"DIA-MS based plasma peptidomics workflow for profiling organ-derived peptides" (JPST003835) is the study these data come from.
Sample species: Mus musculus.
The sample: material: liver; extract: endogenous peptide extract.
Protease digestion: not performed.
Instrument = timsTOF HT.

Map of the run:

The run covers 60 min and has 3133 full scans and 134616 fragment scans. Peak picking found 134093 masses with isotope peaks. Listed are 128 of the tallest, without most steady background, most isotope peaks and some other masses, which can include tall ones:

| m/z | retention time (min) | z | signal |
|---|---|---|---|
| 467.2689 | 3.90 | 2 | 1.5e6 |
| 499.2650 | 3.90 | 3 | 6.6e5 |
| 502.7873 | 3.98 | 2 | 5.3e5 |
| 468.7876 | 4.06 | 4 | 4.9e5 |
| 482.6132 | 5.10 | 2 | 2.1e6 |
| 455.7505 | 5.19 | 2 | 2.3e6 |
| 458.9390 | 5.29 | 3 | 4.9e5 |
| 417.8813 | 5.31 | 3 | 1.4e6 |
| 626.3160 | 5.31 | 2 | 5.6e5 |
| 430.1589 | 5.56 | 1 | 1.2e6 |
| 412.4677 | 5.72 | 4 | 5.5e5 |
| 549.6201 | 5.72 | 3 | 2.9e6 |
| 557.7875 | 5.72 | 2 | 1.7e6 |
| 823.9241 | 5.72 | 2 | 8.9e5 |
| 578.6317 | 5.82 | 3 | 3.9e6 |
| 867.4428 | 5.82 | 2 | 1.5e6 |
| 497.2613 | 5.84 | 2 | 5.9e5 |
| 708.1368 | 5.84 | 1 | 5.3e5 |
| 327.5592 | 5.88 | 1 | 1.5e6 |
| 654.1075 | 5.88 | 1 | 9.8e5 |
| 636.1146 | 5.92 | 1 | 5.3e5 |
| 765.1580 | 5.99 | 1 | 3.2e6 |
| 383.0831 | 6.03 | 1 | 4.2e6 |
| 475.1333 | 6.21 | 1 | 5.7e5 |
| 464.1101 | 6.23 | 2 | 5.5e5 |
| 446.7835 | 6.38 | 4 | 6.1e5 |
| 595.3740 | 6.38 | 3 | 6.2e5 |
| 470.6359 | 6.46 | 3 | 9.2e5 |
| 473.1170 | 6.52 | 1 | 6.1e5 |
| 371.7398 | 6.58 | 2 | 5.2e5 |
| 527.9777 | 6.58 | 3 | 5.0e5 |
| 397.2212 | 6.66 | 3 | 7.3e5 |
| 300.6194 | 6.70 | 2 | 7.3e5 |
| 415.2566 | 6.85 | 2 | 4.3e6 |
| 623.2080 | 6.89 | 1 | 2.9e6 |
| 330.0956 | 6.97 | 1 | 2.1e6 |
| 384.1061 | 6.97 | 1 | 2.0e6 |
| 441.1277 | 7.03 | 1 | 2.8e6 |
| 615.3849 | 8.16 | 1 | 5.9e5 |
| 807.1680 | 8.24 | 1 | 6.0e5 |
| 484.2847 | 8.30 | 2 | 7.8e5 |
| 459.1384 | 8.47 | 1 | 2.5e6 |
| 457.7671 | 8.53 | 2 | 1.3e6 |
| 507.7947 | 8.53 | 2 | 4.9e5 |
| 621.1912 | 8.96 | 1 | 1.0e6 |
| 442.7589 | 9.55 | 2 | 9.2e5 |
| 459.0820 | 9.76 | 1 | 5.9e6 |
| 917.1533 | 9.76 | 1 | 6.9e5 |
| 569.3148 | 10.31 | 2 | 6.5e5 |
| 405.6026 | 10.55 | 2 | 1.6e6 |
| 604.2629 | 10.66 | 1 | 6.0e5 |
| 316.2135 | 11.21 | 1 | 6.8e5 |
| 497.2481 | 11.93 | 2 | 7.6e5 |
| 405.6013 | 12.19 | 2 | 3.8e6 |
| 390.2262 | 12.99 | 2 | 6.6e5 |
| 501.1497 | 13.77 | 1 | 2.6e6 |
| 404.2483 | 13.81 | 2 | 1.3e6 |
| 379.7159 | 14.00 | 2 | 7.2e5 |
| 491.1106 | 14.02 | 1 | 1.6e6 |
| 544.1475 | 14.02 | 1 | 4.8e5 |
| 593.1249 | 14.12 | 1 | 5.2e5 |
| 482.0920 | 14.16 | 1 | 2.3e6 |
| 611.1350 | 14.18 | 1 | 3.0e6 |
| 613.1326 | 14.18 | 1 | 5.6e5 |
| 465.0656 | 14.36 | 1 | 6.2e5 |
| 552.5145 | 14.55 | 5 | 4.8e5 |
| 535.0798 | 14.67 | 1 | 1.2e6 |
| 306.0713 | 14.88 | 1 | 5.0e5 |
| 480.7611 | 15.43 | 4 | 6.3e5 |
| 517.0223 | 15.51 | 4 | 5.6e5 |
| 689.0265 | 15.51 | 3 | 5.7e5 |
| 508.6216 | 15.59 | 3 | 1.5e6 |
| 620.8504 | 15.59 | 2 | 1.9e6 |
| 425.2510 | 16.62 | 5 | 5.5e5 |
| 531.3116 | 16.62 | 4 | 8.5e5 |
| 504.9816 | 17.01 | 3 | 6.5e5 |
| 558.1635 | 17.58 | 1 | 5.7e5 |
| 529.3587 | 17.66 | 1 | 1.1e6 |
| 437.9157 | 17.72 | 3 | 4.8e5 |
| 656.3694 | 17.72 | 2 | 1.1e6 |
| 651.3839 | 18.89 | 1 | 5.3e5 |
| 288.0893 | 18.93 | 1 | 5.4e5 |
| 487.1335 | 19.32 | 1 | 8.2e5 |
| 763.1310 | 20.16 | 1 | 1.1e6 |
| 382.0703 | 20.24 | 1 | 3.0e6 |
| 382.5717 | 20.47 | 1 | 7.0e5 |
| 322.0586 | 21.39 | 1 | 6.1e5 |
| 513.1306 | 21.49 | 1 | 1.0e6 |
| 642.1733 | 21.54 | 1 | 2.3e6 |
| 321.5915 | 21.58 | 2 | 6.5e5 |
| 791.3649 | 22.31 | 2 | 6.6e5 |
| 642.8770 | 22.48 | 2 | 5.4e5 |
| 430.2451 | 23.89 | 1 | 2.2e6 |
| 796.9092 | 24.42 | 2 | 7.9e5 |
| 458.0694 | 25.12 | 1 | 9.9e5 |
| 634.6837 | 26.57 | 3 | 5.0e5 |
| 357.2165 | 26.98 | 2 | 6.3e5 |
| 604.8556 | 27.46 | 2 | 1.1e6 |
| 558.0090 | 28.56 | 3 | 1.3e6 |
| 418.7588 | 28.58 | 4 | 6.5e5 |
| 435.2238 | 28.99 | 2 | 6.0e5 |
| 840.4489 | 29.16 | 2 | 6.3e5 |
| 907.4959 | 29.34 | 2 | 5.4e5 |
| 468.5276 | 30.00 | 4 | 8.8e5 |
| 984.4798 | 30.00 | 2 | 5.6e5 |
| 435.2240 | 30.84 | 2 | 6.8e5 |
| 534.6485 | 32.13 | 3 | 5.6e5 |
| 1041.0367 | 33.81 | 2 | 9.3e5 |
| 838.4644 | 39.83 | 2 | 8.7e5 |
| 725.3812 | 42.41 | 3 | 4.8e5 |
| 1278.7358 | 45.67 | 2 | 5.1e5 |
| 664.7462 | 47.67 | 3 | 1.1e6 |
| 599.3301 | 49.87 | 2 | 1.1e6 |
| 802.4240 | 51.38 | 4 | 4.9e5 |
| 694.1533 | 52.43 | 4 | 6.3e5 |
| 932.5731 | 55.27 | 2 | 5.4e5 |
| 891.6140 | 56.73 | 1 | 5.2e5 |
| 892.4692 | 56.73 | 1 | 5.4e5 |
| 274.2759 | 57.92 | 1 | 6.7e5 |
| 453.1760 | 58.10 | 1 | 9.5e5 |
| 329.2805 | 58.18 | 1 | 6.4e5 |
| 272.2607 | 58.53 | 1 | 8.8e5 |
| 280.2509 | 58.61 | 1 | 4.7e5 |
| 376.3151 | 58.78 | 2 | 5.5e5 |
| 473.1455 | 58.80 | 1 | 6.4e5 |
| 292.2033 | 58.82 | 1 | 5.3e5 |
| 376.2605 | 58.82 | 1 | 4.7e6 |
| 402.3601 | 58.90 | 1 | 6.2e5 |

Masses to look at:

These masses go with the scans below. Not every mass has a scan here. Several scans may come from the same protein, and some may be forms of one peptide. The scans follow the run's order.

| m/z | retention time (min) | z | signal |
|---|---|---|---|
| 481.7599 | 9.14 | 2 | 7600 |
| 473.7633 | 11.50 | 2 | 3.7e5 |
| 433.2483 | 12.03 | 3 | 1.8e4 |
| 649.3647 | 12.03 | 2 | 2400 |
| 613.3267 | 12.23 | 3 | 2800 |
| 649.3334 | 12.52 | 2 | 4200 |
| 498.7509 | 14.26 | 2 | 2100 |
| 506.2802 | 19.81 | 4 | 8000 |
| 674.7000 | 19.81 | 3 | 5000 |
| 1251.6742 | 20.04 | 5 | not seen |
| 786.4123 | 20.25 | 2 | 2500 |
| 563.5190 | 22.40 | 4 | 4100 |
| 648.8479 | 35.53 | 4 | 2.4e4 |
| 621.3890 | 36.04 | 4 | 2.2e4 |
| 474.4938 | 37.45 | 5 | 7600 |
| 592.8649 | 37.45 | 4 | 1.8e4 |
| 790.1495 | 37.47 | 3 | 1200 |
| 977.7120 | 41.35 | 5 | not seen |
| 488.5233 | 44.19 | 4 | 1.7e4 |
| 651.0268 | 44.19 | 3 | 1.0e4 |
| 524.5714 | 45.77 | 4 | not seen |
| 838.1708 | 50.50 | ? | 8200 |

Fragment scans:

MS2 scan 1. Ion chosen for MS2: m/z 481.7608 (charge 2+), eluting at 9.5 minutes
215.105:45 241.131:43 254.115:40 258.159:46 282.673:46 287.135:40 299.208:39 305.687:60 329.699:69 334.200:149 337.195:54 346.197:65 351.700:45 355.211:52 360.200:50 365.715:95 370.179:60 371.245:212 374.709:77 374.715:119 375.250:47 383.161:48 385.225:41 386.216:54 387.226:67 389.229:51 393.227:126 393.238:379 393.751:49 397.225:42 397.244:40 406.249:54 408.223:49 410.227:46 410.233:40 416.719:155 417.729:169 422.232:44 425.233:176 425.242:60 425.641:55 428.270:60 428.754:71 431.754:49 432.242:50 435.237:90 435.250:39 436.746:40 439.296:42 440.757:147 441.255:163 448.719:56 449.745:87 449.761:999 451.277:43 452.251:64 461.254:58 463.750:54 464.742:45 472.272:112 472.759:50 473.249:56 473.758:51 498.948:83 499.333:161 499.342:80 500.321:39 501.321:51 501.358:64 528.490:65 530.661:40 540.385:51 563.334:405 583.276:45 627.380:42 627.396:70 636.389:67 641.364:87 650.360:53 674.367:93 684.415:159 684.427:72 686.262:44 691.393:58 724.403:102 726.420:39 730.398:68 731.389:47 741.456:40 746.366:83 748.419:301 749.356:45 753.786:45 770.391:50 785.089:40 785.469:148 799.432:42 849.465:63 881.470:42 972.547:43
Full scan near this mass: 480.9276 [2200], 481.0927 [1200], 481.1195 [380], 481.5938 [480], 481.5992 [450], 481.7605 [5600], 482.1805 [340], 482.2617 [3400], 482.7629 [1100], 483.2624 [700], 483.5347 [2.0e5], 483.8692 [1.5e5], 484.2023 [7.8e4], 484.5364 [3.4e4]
Interpreted peaks: 215.105 [b2]; 254.115 [b3-H2O]; 287.135 [internal-TGQ]; 346.197 [y5^2]; 374.709 [y6^2]; 383.161 [b4-NH3]; 393.238 [y7-CH4SO^2]; 416.719 [y7-NH3^2]; 425.233 [y7^2]; 435.237 [y3]; 449.761 [p-CH4SO^2]; 472.759 [p-H2O^2]; 473.249 [p-NH3^2]; 499.333 [y4-CH4SO]; 563.334 [y4]; 627.396 [y5-CH4SO]; 641.364 [b6]; 674.367 [y5-NH3]; 684.415 [y6-CH4SO]; 691.393 [y5]; 724.403 [b7-CH4SO]; 731.389 [y6-NH3]; 748.419 [y6]; 770.391 [b7-H2O]; 849.465 [y7]
Putative IDs:
1. (+42.01)-ATGQKLM(+15.99)R: 99%

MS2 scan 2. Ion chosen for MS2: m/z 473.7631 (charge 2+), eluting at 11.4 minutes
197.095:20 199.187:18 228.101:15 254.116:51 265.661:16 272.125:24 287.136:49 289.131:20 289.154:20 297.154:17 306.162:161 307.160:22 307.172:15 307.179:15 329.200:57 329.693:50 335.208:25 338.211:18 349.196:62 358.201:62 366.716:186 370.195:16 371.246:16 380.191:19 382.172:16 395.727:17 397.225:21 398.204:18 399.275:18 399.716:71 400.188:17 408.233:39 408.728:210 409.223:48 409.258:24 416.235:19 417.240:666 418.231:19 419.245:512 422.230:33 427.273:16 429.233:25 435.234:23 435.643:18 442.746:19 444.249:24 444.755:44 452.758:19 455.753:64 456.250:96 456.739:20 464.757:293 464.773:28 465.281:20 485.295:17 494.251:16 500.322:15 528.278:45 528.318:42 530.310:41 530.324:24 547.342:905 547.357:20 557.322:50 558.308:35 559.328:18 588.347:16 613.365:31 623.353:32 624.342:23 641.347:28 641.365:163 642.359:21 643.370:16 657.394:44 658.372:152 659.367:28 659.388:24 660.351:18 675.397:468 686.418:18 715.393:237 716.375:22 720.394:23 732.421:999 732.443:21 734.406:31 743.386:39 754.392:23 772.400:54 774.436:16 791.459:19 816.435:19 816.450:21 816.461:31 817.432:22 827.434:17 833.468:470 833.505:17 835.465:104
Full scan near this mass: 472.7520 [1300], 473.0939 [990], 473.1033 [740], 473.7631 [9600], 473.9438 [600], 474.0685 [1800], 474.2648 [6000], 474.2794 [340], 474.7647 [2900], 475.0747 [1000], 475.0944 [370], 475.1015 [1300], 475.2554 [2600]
Compared with scan 1, this peptide measures about 16.00 Da lighter. The peaks in common include scan 1's b6. Shifted by that mass, divided by the ion's charge: scan 1's y3 to 419.245, y4 to 547.342, y5 to 675.397, y6 to 732.421, y6^2 to 366.716.
Interpreted peaks: 197.095 [b2-H2O]; 254.116 [b3-H2O]; 265.661 [y4-NH3^2]; 272.125 [b3]; 287.136 [internal-TGQ]; 289.131 [y2-NH3]; 306.162 [y2]; 329.693 [y5-NH3^2]; 358.201 [y6-NH3^2]; 366.716 [y6^2]; 382.172 [b4-H2O]; 400.188 [b4]; 408.233 [y7-H2O^2]; 408.728 [y7-NH3^2]; 417.240 [y7^2]; 419.245 [y3]; 464.757 [p-H2O^2]; 528.278 [b5]; 530.310 [y4-NH3]; 547.342 [y4]; 613.365 [a6]; 623.353 [b6-H2O]; 624.342 [b6-NH3]; 641.365 [b6]; 658.372 [y5-NH3]; 675.397 [y5]; 715.393 [y6-NH3]; 732.421 [y6]; 754.392 [b7-H2O]; 772.400 [b7]; 816.435 [y7-NH3]; 833.468 [y7]
Putative IDs:
1. (+42.01)-ATGQKLMR: 99%

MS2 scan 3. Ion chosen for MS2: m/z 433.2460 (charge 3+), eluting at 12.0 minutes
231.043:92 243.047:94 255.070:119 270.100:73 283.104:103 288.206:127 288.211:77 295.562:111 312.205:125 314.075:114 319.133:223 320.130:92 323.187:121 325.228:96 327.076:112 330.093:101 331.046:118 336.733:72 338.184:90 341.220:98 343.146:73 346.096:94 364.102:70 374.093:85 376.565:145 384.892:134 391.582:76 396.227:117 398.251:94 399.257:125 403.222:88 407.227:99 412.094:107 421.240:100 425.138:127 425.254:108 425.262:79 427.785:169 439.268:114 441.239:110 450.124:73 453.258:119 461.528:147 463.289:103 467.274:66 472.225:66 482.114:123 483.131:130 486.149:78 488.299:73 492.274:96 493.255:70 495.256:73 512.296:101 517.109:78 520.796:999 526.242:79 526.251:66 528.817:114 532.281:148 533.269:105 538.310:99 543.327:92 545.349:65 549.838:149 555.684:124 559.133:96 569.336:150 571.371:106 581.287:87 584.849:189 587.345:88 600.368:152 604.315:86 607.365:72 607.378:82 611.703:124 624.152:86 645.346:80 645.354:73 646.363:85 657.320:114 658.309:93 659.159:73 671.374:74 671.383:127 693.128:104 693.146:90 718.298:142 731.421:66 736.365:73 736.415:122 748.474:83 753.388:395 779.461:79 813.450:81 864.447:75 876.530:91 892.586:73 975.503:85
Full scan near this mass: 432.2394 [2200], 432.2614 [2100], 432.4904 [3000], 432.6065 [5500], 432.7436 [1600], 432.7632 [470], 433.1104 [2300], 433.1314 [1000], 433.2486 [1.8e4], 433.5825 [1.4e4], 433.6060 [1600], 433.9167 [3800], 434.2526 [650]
Interpreted peaks: 288.206 [y2]; 323.187 [y5^2]; 403.222 [y3]; 407.227 [y7^2]; 467.274 [b4-H2O]; 520.796 [y9^2]; 532.281 [y4]; 584.849 [y10^2]; 645.354 [y5]; 813.450 [y7]
Putative IDs:
1. EKARPALEDLR: 99%

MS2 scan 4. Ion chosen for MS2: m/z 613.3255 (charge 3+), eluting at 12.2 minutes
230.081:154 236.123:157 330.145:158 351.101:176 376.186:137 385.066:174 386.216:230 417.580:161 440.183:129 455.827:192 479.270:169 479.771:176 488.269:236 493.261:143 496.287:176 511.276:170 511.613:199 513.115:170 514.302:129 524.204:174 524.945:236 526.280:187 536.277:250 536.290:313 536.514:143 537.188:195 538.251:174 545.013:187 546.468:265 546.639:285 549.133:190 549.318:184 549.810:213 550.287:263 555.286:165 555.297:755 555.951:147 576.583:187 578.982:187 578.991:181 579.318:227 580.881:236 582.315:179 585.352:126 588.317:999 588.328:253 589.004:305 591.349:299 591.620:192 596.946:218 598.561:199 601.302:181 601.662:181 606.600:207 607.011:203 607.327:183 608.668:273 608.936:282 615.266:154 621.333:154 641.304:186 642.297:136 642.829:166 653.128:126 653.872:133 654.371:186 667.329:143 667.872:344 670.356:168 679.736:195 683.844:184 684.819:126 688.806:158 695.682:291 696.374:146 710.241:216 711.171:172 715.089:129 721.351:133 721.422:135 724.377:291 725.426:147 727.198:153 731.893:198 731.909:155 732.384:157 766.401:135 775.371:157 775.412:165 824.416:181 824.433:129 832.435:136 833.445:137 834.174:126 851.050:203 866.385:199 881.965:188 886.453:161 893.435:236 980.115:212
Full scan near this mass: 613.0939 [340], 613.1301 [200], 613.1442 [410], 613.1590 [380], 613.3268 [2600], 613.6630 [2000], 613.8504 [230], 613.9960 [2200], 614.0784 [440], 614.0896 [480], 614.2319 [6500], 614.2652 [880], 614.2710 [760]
Interpreted peaks: 376.186 [y5]; 386.216 [b4]; 493.261 [b10^2]; 511.276 [y12-H2O^2]; 549.810 [b11^2]; 607.327 [p-H2O^3]; 641.304 [y8]; 667.872 [b13^2]; 696.374 [b14^2]; 731.893 [b15^2]; 766.401 [b16-H2O^2]; 775.412 [b16^2]; 832.435 [b18^2]; 881.965 [b19^2]; 886.453 [b9]
Putative IDs:
1. SARARAGESVLVHGASGGVG: 90%

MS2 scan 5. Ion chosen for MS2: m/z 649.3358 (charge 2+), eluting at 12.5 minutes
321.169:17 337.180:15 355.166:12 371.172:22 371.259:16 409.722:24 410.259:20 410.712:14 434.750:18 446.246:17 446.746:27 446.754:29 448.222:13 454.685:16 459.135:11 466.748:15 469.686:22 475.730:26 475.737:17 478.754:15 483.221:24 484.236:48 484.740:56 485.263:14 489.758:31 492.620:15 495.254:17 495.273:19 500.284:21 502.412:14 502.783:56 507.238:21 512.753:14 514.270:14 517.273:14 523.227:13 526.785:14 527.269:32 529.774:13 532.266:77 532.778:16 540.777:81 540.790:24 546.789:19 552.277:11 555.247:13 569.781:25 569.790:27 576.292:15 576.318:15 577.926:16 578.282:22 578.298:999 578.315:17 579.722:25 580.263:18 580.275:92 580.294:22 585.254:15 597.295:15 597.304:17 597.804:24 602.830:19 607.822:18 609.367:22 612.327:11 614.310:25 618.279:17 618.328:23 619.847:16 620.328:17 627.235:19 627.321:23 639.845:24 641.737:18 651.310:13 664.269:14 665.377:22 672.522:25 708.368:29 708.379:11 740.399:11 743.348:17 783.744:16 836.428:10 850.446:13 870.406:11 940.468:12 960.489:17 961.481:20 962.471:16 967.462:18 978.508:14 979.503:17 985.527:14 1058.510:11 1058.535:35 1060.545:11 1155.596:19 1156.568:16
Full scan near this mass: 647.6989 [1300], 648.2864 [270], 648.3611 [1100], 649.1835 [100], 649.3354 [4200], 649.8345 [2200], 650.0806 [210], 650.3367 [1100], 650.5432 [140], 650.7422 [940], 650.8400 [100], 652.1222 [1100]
Interpreted peaks: 355.166 [internal-PQE]; 448.222 [y4]; 483.221 [internal-PQEQ]; 489.758 [b9^2]; 529.774 [y9^2]; 569.781 [y10-NH3^2]; 576.318 [y5]; 578.298 [y10^2]; 580.275 [internal-PPQEQ]; 708.368 [internal-PPQEQK]; 850.446 [b8]; 960.489 [b9-H2O]; 961.481 [y8]; 978.508 [b9]; 1058.535 [y9]; 1155.596 [y10]
Putative IDs:
1. AAPPQEQKQMLG: 99%

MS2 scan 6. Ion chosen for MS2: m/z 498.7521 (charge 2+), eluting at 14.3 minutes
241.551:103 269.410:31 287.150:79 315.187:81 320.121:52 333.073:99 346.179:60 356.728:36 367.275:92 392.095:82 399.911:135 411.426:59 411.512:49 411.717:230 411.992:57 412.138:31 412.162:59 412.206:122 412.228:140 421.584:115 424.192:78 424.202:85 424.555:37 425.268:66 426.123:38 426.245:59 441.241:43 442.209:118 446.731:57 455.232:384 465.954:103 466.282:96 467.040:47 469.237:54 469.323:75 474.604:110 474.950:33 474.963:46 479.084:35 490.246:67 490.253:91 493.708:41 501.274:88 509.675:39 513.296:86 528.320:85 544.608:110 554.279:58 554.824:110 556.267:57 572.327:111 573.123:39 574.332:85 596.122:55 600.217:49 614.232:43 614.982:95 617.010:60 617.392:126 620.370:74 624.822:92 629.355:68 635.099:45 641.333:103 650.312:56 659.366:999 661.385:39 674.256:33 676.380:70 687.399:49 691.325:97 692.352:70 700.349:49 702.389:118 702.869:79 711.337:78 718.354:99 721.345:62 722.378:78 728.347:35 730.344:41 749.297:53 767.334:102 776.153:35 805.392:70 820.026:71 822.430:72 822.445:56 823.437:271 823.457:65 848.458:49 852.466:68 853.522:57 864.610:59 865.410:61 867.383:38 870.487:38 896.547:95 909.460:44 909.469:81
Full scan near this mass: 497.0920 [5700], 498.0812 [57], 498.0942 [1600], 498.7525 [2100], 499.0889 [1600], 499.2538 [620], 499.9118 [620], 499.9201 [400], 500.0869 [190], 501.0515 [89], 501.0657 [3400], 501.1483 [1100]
Interpreted peaks: 320.121 [b3-H2O]; 411.717 [y6^2]; 424.192 [b7-H2O^2]; 425.268 [y3]; 441.241 [internal-FRH]; 455.232 [y7^2]; 554.279 [internal-YSFR]; 572.327 [y4]; 659.366 [y5]; 700.349 [a6]; 728.347 [b6]; 805.392 [y6-NH3]; 822.430 [y6]; 865.410 [b7]; 909.460 [y7]
Putative IDs:
1. SSYSFRHL: 99%

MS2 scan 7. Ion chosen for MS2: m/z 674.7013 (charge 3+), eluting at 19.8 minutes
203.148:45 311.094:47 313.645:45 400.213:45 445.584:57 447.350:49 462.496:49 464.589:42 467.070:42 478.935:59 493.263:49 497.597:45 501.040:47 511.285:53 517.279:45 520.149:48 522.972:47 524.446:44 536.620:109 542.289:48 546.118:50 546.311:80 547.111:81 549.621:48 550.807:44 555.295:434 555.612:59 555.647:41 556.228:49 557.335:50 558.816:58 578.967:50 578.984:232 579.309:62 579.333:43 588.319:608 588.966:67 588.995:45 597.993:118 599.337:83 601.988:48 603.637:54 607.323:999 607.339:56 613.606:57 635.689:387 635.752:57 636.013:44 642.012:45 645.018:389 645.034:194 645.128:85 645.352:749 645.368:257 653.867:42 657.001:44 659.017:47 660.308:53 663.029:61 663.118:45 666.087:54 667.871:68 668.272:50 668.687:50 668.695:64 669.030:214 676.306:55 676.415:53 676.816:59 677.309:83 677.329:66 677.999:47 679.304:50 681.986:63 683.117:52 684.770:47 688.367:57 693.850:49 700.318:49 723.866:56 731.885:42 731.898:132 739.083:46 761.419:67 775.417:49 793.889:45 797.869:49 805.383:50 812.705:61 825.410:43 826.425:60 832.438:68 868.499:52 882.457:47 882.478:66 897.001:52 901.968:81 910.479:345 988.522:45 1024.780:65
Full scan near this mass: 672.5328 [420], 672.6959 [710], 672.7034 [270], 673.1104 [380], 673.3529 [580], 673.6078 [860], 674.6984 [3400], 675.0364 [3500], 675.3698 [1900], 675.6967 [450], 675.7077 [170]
Relative to scan 4, the neutral mass is about 184.13 Da heavier. Shared peaks include scan 4's b10^2, b13^2, b15^2, b16^2 and b18^2.
Interpreted peaks: 400.213 [b8^2]; 493.263 [b10^2]; 542.289 [y7-H2O]; 599.337 [b12^2]; 667.871 [b13^2]; 668.695 [p-H2O^3]; 669.030 [p-NH3^3]; 688.367 [y9]; 731.885 [y17-H2O^2]; 731.898 [b15^2]; 775.417 [b16^2]; 825.410 [y10]; 832.438 [b18^2]; 901.968 [b20-NH3^2]; 910.479 [b20^2]
Putative IDs:
1. SARARAGESVLVHGASGGVGLA: 90%

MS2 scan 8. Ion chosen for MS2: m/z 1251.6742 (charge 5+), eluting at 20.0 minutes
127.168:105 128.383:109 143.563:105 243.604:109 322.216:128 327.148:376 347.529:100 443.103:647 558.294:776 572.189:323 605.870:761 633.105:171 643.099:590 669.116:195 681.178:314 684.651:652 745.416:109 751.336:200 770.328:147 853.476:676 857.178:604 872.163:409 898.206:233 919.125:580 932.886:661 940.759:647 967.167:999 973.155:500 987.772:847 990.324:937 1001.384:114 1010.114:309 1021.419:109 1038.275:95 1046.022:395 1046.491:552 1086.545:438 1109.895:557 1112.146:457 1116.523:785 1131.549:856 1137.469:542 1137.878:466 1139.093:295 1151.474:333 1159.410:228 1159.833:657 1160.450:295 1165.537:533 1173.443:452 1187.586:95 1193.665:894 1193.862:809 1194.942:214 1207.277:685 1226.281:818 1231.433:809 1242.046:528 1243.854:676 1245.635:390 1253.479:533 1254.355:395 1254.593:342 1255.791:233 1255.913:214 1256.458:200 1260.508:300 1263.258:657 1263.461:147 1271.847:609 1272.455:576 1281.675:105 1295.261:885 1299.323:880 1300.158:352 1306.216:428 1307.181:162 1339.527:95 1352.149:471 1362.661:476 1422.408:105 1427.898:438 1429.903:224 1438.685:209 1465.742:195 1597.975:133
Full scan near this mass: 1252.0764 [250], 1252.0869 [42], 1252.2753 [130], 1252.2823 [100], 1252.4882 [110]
Interpreted peaks: none made
Putative IDs: unassigned

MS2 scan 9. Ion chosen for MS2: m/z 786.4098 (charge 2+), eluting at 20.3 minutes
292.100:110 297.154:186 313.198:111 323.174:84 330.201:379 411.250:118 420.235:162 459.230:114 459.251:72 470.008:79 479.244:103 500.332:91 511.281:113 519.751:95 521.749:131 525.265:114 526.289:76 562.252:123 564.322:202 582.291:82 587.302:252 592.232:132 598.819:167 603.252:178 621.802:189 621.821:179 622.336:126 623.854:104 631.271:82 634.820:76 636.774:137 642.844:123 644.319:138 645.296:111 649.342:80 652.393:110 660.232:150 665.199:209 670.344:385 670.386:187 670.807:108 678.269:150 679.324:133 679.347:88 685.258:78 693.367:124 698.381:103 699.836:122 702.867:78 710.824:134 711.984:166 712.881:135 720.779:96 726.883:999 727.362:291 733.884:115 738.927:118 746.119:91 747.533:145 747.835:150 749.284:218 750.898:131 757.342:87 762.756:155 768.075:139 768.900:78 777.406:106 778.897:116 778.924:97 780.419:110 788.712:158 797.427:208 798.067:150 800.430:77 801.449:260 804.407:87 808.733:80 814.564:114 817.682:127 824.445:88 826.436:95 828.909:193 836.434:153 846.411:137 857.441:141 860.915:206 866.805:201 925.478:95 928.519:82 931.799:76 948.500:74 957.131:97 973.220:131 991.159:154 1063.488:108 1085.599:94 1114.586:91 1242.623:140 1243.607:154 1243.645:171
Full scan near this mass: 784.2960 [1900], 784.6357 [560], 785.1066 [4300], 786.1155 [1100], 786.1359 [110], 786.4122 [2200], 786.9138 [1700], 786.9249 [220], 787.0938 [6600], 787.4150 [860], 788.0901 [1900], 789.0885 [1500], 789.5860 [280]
Interpreted peaks: 297.154 [b3]; 330.201 [y3]; 459.251 [y4]; 564.322 [b6]; 587.302 [y5]; 621.821 [b12^2]; 644.319 [y6]; 670.344 [b13^2]; 693.367 [y13-H2O^2]; 726.883 [b14^2]; 750.898 [y14^2]; 777.406 [p-H2O^2]; 800.430 [b8]; 1242.623 [b12]
Putative IDs:
1. APQPAVHVQGQEPLT: 98%

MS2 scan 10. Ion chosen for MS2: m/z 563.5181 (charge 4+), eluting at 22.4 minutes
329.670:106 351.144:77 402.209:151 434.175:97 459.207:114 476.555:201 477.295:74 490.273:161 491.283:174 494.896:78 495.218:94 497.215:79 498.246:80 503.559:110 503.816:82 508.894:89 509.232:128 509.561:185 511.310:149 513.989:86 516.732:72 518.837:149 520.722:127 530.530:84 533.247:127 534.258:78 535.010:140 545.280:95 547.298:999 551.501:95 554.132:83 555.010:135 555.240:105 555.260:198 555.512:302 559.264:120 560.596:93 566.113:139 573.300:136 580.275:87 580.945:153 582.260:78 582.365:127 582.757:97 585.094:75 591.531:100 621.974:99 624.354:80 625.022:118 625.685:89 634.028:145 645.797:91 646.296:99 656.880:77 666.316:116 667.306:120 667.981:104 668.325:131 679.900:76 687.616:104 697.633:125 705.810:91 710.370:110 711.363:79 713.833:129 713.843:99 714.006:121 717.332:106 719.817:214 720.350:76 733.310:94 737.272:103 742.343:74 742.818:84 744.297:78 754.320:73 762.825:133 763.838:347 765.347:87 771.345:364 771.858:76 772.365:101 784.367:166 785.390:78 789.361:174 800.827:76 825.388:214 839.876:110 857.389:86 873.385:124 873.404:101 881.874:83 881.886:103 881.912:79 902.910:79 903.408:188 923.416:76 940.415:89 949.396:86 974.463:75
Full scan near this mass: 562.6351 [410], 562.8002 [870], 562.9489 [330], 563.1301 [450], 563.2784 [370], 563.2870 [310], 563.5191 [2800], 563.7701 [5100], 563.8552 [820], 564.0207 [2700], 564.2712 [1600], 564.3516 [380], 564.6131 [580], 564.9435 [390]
Interpreted peaks: 402.209 [y3-NH3]; 490.273 [y4]; 547.298 [y5]; 559.264 [p-NH3^4]; 667.306 [b5-H2O]; 710.370 [y6]; 713.833 [b11^2]; 762.825 [b12-NH3^2]; 771.345 [b12^2]; 825.388 [y7]; 940.415 [y8]
Putative IDs:
1. NHRYNIERMPDDYGAPRF: 90%

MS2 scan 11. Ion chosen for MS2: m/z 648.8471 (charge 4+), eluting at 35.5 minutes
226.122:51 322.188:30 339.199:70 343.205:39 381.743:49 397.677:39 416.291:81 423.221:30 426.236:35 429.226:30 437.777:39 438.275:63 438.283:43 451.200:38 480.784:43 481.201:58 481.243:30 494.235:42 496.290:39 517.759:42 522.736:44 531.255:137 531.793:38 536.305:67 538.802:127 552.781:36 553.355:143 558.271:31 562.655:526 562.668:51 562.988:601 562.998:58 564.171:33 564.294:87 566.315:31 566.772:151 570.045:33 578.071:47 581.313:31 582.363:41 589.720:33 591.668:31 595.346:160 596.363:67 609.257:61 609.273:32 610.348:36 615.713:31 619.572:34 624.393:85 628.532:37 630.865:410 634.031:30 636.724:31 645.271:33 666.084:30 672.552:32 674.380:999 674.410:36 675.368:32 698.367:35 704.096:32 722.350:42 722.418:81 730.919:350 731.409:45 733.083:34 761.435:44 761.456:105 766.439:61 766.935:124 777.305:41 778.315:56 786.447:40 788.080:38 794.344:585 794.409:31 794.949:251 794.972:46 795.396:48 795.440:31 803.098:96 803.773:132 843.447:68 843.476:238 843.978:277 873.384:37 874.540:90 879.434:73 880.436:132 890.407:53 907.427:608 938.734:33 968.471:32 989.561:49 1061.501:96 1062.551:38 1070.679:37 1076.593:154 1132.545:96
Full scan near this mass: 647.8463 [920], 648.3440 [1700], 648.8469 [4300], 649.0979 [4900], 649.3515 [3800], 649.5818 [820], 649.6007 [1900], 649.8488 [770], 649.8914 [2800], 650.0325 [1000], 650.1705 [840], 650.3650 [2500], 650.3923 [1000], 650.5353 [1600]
Interpreted peaks: 226.122 [internal-GPA]; 397.677 [b7^2]; 522.736 [b10-NH3^2]; 531.255 [b10^2]; 562.655 [y16^3]; 562.988 [y16^3+i]; 566.772 [b11^2]; 674.380 [y12^2]; 722.418 [y13-NH3^2]; 730.919 [y13^2]; 766.439 [y14^2]; 777.305 [b7-NH3]; 794.344 [b7]; 843.476 [y16^2]; 843.978 [y16^2+i]; 879.434 [a8]; 890.407 [b8-NH3]; 907.427 [b8]; 1061.501 [b10]; 1132.545 [b11]
Putative IDs:
1. MSAMNMKLGPALKICARINSLKDS: 80%
2. MSAMNMKLPGALKICARINSLKDS: 10%
3. NAAGHLDDLPGALSALSDLHAHKLR: 5%

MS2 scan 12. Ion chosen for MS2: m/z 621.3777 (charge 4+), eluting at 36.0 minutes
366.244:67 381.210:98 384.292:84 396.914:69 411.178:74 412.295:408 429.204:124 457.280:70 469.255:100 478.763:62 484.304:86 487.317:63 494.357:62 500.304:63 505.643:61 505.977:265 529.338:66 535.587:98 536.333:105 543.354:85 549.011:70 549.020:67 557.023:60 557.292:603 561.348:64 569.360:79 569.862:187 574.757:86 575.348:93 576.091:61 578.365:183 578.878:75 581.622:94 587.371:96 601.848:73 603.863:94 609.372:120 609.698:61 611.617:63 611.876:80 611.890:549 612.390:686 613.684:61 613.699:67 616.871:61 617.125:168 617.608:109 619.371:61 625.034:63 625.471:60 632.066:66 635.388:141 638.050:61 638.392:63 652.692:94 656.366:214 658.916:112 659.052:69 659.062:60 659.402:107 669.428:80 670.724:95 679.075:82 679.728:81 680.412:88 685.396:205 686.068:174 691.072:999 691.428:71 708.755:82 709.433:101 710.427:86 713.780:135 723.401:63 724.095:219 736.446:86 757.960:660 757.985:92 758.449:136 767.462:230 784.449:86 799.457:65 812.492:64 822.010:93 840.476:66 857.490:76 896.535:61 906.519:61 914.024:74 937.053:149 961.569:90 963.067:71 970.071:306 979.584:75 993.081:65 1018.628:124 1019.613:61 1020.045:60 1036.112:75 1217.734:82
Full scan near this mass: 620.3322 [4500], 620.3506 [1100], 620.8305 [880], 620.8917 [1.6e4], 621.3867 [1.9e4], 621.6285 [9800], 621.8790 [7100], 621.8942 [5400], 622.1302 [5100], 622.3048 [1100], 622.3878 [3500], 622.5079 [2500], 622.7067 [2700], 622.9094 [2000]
Interpreted peaks: 412.295 [b4]; 505.643 [y13^3]; 557.292 [internal-PTTEK]; 575.348 [y20^4]; 609.372 [y10^2]; 616.871 [p-H2O^4]; 617.125 [p-NH3^4]; 625.034 [y16^3]; 658.916 [y11^2]; 691.072 [y18^3]; 708.755 [b19^3]; 709.433 [y12^2]; 724.095 [y19^3]; 757.960 [y13^2]; 812.492 [a8]; 822.010 [y14^2]; 840.476 [b8]; 937.053 [y16^2]; 1036.112 [y18^2]; 1217.734 [y10]
Putative IDs:
1. ALKVPTTEKPTVTVNFRKLLLN: 90%

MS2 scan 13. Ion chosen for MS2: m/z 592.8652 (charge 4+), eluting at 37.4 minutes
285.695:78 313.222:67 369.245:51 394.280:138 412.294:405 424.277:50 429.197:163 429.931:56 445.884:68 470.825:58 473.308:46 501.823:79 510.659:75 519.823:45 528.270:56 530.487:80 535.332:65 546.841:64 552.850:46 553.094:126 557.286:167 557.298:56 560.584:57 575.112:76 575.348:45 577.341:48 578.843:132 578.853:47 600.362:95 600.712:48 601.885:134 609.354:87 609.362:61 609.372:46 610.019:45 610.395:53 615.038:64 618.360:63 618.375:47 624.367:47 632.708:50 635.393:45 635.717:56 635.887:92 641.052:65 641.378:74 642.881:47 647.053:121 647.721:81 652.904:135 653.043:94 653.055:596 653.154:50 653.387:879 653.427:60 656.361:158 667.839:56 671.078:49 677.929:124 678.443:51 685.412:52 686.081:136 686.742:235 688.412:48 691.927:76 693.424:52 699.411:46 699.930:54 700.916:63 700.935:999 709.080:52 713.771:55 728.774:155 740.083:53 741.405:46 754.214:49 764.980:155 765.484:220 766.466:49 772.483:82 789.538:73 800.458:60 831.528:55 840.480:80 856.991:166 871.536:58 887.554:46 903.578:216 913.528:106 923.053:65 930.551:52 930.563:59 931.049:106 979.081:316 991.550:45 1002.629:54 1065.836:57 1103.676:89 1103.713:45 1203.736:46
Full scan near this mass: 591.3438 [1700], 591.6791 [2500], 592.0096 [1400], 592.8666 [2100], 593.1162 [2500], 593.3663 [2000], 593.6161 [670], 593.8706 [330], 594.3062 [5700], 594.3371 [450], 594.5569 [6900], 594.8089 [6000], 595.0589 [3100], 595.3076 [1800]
Against scan 12, the neutral mass is about 114.05 Da lighter. Recurring here: scan 12's b4 and b8. Moved by the same mass, divided by the ion's charge: that scan's y10 to 1103.676 (y9 here), y11^2 to 601.885 (y10^2 here), y13^2 to 700.935 (y12^2 here), y14^2 to 764.980 (y13^2 here), y18^2 to 979.081 (y17^2 here).
Interpreted peaks: 313.222 [b3]; 394.280 [b4-H2O]; 412.294 [b4]; 429.197 [internal-PTTE]; 501.823 [y8^2]; 601.885 [y10^2]; 610.395 [b6]; 624.367 [b12-H2O^2]; 653.055 [y17^3]; 653.387 [y17^3+i]; 686.081 [y18^3]; 691.927 [y12-H2O^2]; 693.424 [b7-H2O]; 700.935 [y12^2]; 728.774 [y19^3]; 764.980 [y13^2]; 765.484 [y13^2+i]; 766.466 [y20^3]; 789.538 [y6]; 840.480 [b8]; 903.578 [y7]; 930.551 [y16^2]; 931.049 [y16^2+i]; 979.081 [y17^2]; 1002.629 [y8]; 1103.676 [y9]
Putative IDs:
1. ALKVPTTEKPTVTVNFRKLLL: 99%

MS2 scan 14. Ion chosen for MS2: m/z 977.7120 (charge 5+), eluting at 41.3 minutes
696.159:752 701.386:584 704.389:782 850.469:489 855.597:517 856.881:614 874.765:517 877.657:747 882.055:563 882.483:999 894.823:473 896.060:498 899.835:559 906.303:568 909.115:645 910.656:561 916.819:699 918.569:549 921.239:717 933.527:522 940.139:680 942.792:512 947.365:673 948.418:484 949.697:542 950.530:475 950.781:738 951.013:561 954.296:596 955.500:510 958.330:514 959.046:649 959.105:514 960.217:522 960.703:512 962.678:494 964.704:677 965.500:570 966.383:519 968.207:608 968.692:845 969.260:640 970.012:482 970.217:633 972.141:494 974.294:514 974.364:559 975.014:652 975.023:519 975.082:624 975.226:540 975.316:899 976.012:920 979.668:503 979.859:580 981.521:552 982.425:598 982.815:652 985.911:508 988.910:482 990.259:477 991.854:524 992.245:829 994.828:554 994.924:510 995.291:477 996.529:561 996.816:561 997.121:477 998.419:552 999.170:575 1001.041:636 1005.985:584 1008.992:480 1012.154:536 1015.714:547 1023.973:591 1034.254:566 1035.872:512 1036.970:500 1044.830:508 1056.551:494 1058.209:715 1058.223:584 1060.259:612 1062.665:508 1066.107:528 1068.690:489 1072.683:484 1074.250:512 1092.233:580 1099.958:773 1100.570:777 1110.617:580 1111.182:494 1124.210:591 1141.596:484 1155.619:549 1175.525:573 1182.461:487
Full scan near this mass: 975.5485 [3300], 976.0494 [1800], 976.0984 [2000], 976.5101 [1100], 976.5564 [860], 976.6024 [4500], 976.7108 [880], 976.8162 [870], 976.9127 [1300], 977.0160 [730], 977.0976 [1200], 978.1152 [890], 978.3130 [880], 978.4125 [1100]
Interpreted peaks: none made
Putative IDs: no peptide assigned

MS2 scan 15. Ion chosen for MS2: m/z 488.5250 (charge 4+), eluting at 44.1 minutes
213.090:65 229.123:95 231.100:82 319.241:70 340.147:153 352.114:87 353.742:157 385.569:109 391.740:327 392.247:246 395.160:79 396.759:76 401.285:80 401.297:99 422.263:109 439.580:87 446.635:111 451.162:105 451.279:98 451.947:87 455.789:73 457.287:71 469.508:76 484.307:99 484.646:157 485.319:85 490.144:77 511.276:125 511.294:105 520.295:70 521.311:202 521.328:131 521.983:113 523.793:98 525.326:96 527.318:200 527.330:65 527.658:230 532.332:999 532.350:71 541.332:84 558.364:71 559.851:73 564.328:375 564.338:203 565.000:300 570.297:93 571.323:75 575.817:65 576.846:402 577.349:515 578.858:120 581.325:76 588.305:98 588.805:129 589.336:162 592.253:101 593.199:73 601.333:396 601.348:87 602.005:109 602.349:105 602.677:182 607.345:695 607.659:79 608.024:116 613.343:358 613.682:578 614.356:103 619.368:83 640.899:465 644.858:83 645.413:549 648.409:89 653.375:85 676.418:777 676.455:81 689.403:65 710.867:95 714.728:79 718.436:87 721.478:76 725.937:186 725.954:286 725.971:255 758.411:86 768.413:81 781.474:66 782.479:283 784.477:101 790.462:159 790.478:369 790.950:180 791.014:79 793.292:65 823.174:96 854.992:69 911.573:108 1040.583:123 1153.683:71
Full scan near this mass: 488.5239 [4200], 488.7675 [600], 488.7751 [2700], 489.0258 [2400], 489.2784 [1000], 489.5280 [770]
Interpreted peaks: 391.740 [y6^2]; 401.285 [y3]; 451.279 [y11^3]; 455.789 [y7^2]; 484.307 [y12^3]; 484.646 [y12^3+i]; 511.294 [y8-H2O^2]; 527.318 [y13^3]; 532.332 [y4]; 576.846 [y9^2]; 577.349 [y9^2+i]; 613.343 [y15^3]; 613.682 [y15^3+i]; 640.899 [y10^2]; 645.413 [y5]; 676.418 [y11^2]; 725.954 [y12^2]; 781.474 [y13-H2O^2]; 782.479 [y6]; 790.478 [y13^2]; 854.992 [y14^2]
Putative IDs:
1. (+42.01)-AEEEVAKLEKHLMLLR: 99%

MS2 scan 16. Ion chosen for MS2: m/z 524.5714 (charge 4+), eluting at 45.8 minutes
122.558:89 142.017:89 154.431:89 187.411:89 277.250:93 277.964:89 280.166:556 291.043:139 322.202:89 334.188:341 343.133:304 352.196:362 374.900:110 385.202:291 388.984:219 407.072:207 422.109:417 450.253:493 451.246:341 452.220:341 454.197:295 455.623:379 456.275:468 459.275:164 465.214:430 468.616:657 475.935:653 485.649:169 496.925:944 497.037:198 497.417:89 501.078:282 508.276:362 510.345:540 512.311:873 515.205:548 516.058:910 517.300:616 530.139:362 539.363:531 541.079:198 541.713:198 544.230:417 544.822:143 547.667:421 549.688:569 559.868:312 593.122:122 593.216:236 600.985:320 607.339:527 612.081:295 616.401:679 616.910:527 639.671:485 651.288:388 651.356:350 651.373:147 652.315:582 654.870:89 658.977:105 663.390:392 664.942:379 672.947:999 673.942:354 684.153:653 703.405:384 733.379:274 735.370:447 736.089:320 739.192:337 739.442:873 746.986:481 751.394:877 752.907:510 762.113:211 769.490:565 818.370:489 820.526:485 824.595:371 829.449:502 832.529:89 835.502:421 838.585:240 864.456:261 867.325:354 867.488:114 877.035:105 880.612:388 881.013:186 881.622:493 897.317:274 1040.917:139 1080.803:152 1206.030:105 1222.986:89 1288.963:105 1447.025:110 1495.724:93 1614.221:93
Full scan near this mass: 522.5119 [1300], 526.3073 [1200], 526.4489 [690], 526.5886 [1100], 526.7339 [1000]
Interpreted peaks: 450.253 [b4]; 559.868 [y9^2]; 616.401 [y10^2]; 672.947 [y11^2]; 733.379 [b7-H2O]; 751.394 [b7]; 864.456 [b8]; 880.612 [y7]
Putative IDs:
1. VNHVGPFLLTHLLLPRLR: 90%

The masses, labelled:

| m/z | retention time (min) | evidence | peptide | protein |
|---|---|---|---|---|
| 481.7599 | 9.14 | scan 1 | (+42.01)-ATGQKLM(+15.99)R | Cryz |
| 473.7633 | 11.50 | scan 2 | (+42.01)-ATGQKLMR | Cryz |
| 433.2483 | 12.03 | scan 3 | EKARPALEDLR | Apoa1 |
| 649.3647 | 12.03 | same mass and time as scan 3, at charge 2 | EKARPALEDLR | Apoa1 |
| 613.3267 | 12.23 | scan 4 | SARARAGESVLVHGASGGVG | Cryz |
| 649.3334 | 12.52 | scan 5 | AAPPQEQKQMLG | Pabpc4 |
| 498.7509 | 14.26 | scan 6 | SSYSFRHL | Ppt2 |
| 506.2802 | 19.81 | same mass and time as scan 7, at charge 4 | SARARAGESVLVHGASGGVGLA | Cryz |
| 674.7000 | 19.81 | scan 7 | SARARAGESVLVHGASGGVGLA | Cryz |
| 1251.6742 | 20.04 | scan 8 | not assigned | - |
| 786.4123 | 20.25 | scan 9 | APQPAVHVQGQEPLT | Pabpc4 |
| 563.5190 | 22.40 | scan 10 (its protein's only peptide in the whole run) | NHRYNIERMPDDYGAPRF | Fcf1 (rests on one peptide) |
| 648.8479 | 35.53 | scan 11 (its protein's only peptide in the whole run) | MSAMNMKLGPALKICARINSLKDS (uncertain) | Phc3, if the peptide is right (rests on one peptide) |
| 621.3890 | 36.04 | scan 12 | ALKVPTTEKPTVTVNFRKLLLN | Eif4g1 |
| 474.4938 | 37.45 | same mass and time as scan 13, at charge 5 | ALKVPTTEKPTVTVNFRKLLL | Eif4g1 |
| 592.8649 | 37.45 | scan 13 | ALKVPTTEKPTVTVNFRKLLL | Eif4g1 |
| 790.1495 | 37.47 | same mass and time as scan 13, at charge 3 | ALKVPTTEKPTVTVNFRKLLL | Eif4g1 |
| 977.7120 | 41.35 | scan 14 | not assigned | - |
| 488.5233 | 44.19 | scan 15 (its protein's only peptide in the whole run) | (+42.01)-AEEEVAKLEKHLMLLR | Ankfy1 (rests on one peptide) |
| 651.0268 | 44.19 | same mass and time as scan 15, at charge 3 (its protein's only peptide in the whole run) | (+42.01)-AEEEVAKLEKHLMLLR | Ankfy1 (rests on one peptide) |
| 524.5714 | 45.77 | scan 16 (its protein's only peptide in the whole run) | VNHVGPFLLTHLLLPRLR | Dhrs13 (rests on one peptide) |
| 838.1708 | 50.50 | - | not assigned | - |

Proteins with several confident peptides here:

- Scans 1, 2, 4 and 7: 3 peptides of Quinone oxidoreductase (Cryz, P47199). These scans cover residues 2-9 and 143-164 of its 331 residues.
- Scans 5 and 9: 2 peptides of Polyadenylate-binding protein (Pabpc4, Q6PHQ9). These scans cover residues 557-571 and 577-588 of its 660 residues.
- Scans 12 and 13: 2 peptides of Eukaryotic translation initiation factor 4 gamma 1 (Eif4g1, Q6NZJ6). These scans cover residues 828-849 of its 1600 residues.